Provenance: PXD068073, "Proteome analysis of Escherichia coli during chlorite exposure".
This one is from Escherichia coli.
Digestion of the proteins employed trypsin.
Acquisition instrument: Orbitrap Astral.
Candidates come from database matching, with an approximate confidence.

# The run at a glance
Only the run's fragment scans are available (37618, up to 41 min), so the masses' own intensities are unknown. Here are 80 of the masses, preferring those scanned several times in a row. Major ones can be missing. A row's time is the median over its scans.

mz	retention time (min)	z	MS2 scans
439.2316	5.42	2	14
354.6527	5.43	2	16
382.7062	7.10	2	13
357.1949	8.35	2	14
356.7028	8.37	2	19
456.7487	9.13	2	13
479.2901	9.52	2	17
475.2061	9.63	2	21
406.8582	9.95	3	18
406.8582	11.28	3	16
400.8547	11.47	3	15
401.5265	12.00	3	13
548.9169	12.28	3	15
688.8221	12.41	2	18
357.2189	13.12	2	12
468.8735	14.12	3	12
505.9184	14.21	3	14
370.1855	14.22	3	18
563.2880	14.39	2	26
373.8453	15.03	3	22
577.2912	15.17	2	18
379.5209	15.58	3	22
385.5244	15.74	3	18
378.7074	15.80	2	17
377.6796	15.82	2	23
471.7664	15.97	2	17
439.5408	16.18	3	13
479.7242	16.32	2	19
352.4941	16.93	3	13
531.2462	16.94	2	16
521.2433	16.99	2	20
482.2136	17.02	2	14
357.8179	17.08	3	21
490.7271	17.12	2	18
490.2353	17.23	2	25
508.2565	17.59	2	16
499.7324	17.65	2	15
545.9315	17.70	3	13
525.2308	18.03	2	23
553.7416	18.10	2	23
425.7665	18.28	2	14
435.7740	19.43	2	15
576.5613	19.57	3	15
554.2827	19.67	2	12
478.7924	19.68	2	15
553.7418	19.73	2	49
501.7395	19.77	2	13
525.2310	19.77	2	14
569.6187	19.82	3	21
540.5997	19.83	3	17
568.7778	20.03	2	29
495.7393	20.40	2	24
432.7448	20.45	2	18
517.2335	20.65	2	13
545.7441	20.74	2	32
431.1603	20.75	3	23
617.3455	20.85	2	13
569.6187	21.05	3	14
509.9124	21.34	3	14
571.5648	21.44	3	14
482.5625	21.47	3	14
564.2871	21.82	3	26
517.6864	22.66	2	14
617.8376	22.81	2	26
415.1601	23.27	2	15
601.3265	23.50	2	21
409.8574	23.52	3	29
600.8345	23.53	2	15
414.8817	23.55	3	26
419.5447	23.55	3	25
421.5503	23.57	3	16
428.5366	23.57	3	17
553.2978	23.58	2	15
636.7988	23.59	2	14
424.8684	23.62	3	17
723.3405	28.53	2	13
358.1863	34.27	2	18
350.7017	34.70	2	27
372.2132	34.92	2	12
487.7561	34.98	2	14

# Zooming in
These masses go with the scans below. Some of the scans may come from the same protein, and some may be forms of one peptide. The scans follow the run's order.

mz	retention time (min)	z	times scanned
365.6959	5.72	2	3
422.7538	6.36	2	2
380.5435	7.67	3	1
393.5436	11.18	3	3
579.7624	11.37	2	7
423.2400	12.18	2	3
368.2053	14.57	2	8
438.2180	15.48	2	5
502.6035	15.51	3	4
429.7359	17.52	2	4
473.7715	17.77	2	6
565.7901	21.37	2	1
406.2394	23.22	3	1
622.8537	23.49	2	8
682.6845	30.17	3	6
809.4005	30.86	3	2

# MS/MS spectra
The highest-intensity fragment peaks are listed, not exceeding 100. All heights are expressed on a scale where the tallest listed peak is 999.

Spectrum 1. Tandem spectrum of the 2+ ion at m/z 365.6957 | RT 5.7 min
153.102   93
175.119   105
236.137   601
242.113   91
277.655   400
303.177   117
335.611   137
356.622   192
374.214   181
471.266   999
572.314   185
Top candidate: ASTPAQR
How sure: confident, 98%
Fragment assignments: 471.266 y4 | 236.137 y4 2+ | 277.655 y5-H2O 2+ | 572.314 y5 | 374.214 y3 | 303.177 y2 | 175.119 y1 | 242.113 b3-H2O

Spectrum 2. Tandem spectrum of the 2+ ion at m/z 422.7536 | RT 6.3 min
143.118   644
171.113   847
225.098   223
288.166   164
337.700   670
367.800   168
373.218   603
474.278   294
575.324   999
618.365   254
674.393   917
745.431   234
Top candidate: VAVTGNKR
How sure: confident, 99%
Fragment assignments: 575.324 y5 | 674.393 y6 | 171.113 b2 | 337.700 y6 2+ | 143.118 a2 | 373.218 y7 2+ | 474.278 y4 | 745.431 y7 | 288.166 y5 2+

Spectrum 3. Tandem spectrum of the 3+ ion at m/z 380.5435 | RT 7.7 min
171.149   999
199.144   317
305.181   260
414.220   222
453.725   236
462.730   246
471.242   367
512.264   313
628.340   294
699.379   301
Top candidate: VVNQASHVSAK
How sure: confident, 99%
Fragment assignments: 171.149 a2 | 471.242 y9 2+ | 199.144 b2 | 512.264 y10-NH3 2+ | 699.379 y7 | 628.340 y6 | 305.181 y3 | 462.730 y9-NH3 2+ | 414.220 y8 2+

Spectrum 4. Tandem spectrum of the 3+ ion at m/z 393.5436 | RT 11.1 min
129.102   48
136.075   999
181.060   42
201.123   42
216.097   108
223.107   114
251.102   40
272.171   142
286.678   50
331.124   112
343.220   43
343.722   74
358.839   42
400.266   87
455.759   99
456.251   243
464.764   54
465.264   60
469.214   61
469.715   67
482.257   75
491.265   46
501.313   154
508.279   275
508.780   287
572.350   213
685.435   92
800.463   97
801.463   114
Top candidate: YSQDLATKPR
How sure: confident, 99%
Fragment assignments: 136.075 immonium Y | 508.780 y9 2+ 13C | 508.279 y9 2+ | 456.251 y8-NH3 2+ | 572.350 y5 | 501.313 y4 | 272.171 y2 | 223.107 a2 | 331.124 int(SQD) | 216.097 int(SQ) | 455.759 y8-H2O 2+ | 800.463 y7 | 685.435 y6 | 400.266 y3 | 465.264 y8 2+ 13C | 464.764 y8 2+ | 286.678 y5 2+ | 343.220 y6 2+ | 251.102 b2

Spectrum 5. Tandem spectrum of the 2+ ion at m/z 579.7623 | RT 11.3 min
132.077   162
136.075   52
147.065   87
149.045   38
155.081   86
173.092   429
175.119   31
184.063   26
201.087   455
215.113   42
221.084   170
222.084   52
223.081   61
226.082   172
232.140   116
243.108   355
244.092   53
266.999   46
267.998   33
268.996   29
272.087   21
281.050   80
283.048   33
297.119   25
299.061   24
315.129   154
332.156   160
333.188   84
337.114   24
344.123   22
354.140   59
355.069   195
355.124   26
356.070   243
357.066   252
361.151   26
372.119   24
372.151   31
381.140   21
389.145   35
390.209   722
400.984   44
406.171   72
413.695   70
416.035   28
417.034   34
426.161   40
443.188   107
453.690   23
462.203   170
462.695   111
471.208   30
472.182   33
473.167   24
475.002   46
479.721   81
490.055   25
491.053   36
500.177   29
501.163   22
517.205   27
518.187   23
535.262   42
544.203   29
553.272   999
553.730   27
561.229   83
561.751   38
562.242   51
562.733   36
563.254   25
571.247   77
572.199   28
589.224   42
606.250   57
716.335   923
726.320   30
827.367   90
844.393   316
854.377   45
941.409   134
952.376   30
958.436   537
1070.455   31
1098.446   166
Top candidate: AENQYYGTGR
How sure: confident, 99%
Fragment assignments: 553.272 y5 | 716.335 y6 | 390.209 y4 | 958.436 y8 | 201.087 b2 | 173.092 a2 | 243.108 int(NQ) | 844.393 y7 | 226.082 int(EN-H2O) | 315.129 b3 | 941.409 y8-NH3 | 232.140 y2 | 443.188 b4 | 827.367 y7-NH3 | 333.188 y3 | 479.721 y8 2+ | 571.247 precursor-NH3 2+ | 406.171 int(NQY) | 413.695 y7-H2O 2+ | 354.140 int(ENQ-H2O) | 606.250 b5 | 244.092 int(EN) | 136.075 immonium Y | 535.262 y5-H2O | 589.224 b5-NH3 | 215.113 y2-NH3 | 426.161 b4-NH3 | 372.151 int(ENQ) | 1070.455 y9-NH3 | 175.119 y1 | 471.208 y8-NH3 2+ | 297.119 b3-H2O

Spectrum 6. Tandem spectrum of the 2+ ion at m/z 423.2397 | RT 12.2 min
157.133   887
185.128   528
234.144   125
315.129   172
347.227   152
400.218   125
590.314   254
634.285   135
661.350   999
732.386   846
Top candidate: IAAGADISK
How sure: confident, 99%
Fragment assignments: 661.350 y7 | 157.133 a2 | 732.386 y8 | 185.128 b2 | 590.314 y6 | 315.129 int(AGAD) | 347.227 y3 | 234.144 y2

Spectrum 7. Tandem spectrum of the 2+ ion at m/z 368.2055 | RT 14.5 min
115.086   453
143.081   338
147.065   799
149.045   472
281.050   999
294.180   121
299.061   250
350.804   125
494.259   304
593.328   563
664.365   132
Top candidate: AAVEAFK
How sure: confident, 99%
Fragment assignments: 593.328 y5 | 115.086 a2 | 143.081 b2 | 494.259 y4 | 664.365 y6 | 294.180 y2

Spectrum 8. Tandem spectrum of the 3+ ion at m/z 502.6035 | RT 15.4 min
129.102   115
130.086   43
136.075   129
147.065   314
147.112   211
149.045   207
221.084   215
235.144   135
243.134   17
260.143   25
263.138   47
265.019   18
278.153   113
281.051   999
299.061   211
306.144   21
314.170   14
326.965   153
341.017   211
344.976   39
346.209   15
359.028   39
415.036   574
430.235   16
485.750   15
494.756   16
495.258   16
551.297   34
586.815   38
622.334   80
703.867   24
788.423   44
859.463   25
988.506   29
Top candidate: VYAAIEAGDKAAAQK
How sure: confident, 99%
Fragment assignments: 147.112 y1 | 235.144 a2 | 136.075 immonium Y | 129.102 y1-H2O | 622.334 y13 2+ | 263.138 b2 | 788.423 y8 | 130.086 y1-NH3 | 586.815 y12 2+ | 551.297 y11 2+ | 988.506 y10 | 859.463 y9 | 703.867 y14 2+ | 306.144 int(YAA) | 430.235 y9 2+ | 495.258 y10 2+ 13C | 494.756 y10 2+ | 485.750 y10-H2O 2+ | 346.209 y3 | 314.170 int(AIE)

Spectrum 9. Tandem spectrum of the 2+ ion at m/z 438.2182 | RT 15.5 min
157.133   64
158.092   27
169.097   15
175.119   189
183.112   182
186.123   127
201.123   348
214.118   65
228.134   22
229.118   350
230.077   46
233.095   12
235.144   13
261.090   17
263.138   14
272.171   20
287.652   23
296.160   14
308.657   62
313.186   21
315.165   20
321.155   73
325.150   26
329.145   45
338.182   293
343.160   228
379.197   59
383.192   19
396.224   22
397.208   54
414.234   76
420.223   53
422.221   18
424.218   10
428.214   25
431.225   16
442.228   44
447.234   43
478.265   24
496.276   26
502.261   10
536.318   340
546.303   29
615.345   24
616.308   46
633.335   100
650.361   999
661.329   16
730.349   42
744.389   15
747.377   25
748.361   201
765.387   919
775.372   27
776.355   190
Top candidate: MEITEPR
How sure: probable, 90%
Fragment assignments: 175.119 y1 | 158.092 y1-NH3 | 615.345 y5 | 272.171 y2 | 261.090 b2 | 744.389 y6 | 233.095 a2 | 502.261 y4

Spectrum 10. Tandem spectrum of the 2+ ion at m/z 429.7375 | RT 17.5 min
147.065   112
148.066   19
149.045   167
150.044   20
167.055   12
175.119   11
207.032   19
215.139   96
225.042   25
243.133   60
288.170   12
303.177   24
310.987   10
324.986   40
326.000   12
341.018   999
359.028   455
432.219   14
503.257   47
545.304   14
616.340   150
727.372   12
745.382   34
Top candidate: LELAEQR
How sure: confident, 99%
Fragment assignments: 616.340 y5 | 215.139 a2 | 243.133 b2 | 503.257 y4 | 745.382 y6 | 303.177 y2 | 432.219 y3 | 727.372 y6-H2O | 175.119 y1

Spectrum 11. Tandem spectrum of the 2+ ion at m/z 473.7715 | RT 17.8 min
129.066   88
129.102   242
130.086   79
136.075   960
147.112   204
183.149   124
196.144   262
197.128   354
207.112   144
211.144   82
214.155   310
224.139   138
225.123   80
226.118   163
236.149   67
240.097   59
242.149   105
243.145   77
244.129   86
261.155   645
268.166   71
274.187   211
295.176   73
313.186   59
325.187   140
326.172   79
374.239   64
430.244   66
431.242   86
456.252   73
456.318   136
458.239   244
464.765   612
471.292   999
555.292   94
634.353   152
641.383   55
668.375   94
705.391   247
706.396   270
Top candidate: QLAYPINK
How sure: confident, 99%
Fragment assignments: 471.292 y4 | 136.075 immonium Y | 261.155 y2 | 464.765 precursor-H2O 2+ | 214.155 a2 | 705.391 y6 | 458.239 b4-H2O | 129.102 y1-H2O | 147.112 y1 | 634.353 y5 | 325.187 int(PIN) | 224.139 b2-H2O | 183.149 int(PI-CO) | 242.149 b2 | 668.375 b6-H2O | 555.292 b5-H2O | 244.129 y2-NH3 | 211.144 int(PI) | 225.123 b2-NH3 | 130.086 y1-NH3 | 243.145 y2-H2O | 295.176 b3-H2O | 236.149 y4 2+ | 374.239 y3 | 313.186 b3

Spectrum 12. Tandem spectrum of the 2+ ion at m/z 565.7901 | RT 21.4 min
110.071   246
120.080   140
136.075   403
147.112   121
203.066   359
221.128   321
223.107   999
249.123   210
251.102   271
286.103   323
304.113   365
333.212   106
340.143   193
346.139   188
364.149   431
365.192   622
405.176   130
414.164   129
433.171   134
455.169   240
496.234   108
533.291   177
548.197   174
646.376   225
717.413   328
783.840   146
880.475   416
Top candidate: SYYALAESVK
How sure: confident, 99%
Fragment assignments: 223.107 a2 | 880.475 y8 | 136.075 immonium Y | 717.413 y7 | 251.102 b2 | 646.376 y6 | 533.291 y5 | 414.164 b3 | 147.112 y1 | 333.212 y3

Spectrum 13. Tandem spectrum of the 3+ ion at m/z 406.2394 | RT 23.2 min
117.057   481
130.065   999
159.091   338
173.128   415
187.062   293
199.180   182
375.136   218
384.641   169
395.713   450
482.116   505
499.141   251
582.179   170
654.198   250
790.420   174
Top candidate: TVLIPFENKR
How sure: possible, 55%
Fragment assignments: 395.713 y6 2+ | 173.128 a2 | 790.420 y6

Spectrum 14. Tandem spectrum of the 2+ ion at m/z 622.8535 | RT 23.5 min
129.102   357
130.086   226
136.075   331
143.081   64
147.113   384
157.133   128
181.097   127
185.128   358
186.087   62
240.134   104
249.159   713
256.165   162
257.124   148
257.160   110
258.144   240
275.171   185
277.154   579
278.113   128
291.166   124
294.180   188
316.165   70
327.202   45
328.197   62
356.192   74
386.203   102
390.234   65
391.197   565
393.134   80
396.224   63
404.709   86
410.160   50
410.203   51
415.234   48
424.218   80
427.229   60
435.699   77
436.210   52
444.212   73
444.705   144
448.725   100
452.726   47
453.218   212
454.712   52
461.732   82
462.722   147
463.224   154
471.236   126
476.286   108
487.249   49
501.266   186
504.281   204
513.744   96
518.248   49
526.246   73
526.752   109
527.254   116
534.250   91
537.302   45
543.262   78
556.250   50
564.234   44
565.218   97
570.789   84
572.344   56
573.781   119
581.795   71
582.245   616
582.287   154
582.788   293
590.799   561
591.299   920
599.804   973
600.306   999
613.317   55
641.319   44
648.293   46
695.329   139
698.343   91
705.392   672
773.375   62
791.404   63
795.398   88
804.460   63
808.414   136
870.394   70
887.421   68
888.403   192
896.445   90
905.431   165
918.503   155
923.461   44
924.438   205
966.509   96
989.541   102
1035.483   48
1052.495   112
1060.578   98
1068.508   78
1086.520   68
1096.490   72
Top candidate: IAAANVPAFVSGK
How sure: confident, 99%
Fragment assignments: 705.392 y7 | 147.113 y1 | 185.128 b2 | 129.102 y1-H2O | 130.086 y1-NH3 | 256.165 b3 | 918.503 y9 | 157.133 a2 | 291.166 y3 | 989.541 y10 | 1060.578 y11 | 424.218 b5-NH3 | 390.234 y4 | 804.460 y8 | 537.302 y5 | 327.202 b4

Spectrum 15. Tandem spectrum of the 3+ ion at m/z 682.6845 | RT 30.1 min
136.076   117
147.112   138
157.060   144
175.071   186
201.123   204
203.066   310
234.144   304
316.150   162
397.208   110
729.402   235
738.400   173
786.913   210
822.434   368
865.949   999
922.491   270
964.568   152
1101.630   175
Top candidate: SDLSADINEHLIVELYSK
How sure: confident, 99%
Fragment assignments: 865.949 y15 2+ | 822.434 y14 2+ | 203.066 b2 | 234.144 y2 | 922.491 y16 2+ | 729.402 y12 2+ | 786.913 y13 2+ | 201.123 int(LS) | 175.071 a2 | 1101.630 y9 | 738.400 y6 | 316.150 b3 | 964.568 y8 | 147.112 y1 | 136.076 immonium Y | 397.208 y3

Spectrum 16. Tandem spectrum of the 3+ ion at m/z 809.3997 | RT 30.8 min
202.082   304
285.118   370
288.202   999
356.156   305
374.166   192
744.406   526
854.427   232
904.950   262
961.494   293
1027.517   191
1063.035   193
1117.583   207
Top candidate: NSTAMLTTFNEVNMKPIMDLR
How sure: probable, 90%
Fragment assignments: 288.202 y2 | 744.406 y6 | 285.118 b3-H2O | 356.156 b4-H2O | 202.082 b2 | 961.494 y16 2+ | 904.950 y15 2+ | 854.427 y14 2+ | 1117.583 y9 | 374.166 b4

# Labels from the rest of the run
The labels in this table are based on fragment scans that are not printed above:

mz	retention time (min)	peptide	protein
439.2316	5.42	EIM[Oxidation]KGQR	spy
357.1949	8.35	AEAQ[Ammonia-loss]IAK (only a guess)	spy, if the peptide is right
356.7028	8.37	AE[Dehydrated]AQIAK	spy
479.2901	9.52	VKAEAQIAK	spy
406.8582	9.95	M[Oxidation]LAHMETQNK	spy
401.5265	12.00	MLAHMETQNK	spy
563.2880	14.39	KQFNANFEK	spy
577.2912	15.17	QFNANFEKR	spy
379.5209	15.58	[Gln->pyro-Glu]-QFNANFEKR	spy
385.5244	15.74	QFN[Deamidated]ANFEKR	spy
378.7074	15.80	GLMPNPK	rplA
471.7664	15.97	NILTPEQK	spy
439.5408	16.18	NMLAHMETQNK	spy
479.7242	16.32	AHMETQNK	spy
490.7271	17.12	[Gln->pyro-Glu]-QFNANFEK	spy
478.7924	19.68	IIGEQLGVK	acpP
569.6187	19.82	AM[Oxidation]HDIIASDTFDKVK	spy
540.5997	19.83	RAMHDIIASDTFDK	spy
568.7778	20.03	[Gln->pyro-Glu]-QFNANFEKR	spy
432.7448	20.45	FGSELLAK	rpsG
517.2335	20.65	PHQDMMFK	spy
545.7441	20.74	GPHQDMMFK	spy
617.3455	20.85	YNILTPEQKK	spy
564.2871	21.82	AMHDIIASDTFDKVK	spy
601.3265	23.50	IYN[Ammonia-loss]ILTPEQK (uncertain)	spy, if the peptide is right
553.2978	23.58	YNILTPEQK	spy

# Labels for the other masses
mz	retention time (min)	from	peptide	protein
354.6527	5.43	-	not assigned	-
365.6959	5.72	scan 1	ASTPAQR	sucB
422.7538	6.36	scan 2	VAVTGNKR	rplM
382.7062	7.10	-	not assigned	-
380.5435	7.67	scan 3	VVNQASHVSAK	lacI
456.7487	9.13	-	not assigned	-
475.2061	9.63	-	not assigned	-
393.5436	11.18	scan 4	YSQDLATKPR	obgE
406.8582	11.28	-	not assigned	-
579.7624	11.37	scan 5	AENQYYGTGR	rpsI
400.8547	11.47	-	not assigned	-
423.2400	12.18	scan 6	IAAGADISK	hupB
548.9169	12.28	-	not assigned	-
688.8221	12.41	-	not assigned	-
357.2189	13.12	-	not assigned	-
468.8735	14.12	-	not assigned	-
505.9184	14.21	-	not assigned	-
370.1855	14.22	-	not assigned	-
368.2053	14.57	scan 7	AAVEAFK	rraB
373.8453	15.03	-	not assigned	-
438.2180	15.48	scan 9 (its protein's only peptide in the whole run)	MEITEPR	exuR (rests on one peptide)
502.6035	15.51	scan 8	VYAAIEAGDKAAAQK	rpsT
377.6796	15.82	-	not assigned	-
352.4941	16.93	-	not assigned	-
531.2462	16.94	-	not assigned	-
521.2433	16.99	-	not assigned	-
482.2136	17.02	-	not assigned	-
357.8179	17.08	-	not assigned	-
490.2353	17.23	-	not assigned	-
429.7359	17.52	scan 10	LELAEQR	rpsD (or a close relative)
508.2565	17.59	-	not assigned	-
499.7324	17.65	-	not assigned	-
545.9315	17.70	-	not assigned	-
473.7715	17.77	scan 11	QLAYPINK	rpsF
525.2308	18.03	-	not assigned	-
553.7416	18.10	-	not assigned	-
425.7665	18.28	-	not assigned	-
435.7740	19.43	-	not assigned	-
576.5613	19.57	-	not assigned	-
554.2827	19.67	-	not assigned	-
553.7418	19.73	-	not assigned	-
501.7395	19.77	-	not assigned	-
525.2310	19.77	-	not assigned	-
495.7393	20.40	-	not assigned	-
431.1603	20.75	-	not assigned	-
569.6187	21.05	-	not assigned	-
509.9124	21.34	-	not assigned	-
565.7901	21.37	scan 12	SYYALAESVK	tnaA
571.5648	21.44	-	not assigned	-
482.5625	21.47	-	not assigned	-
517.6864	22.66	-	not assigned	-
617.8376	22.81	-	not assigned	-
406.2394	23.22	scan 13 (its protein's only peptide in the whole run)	TVLIPFENKR (uncertain)	lon, if the peptide is right (rests on one peptide)
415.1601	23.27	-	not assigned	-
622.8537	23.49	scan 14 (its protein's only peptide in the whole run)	IAAANVPAFVSGK	hupA (rests on one peptide)
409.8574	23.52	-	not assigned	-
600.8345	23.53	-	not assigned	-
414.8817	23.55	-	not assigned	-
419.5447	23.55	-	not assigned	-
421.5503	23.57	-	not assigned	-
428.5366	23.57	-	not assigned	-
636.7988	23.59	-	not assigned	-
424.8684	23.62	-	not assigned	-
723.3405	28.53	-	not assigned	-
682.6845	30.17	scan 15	SDLSADINEHLIVELYSK	rpsD
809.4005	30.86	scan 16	NSTAMLTTFNEVNMKPIMDLR	sucB
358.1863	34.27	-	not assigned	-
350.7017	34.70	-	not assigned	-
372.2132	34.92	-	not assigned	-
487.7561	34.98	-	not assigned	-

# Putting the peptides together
- Scans 1 and 16: 2 peptides of Dihydrolipoyllysine-residue succinyltransferase component of 2-oxoglutarate dehydrogenase complex (sucB, P0AFG7). These scans cover residues 95-101 and 197-217 of its 405 residues.
- Scans 10 and 15: 2 peptides of Small ribosomal subunit protein uS4 (rpsD, P0A7W0). These scans cover residues 159-165 and 189-206 of its 206 residues. 1 of the peptides could also come from a close relative.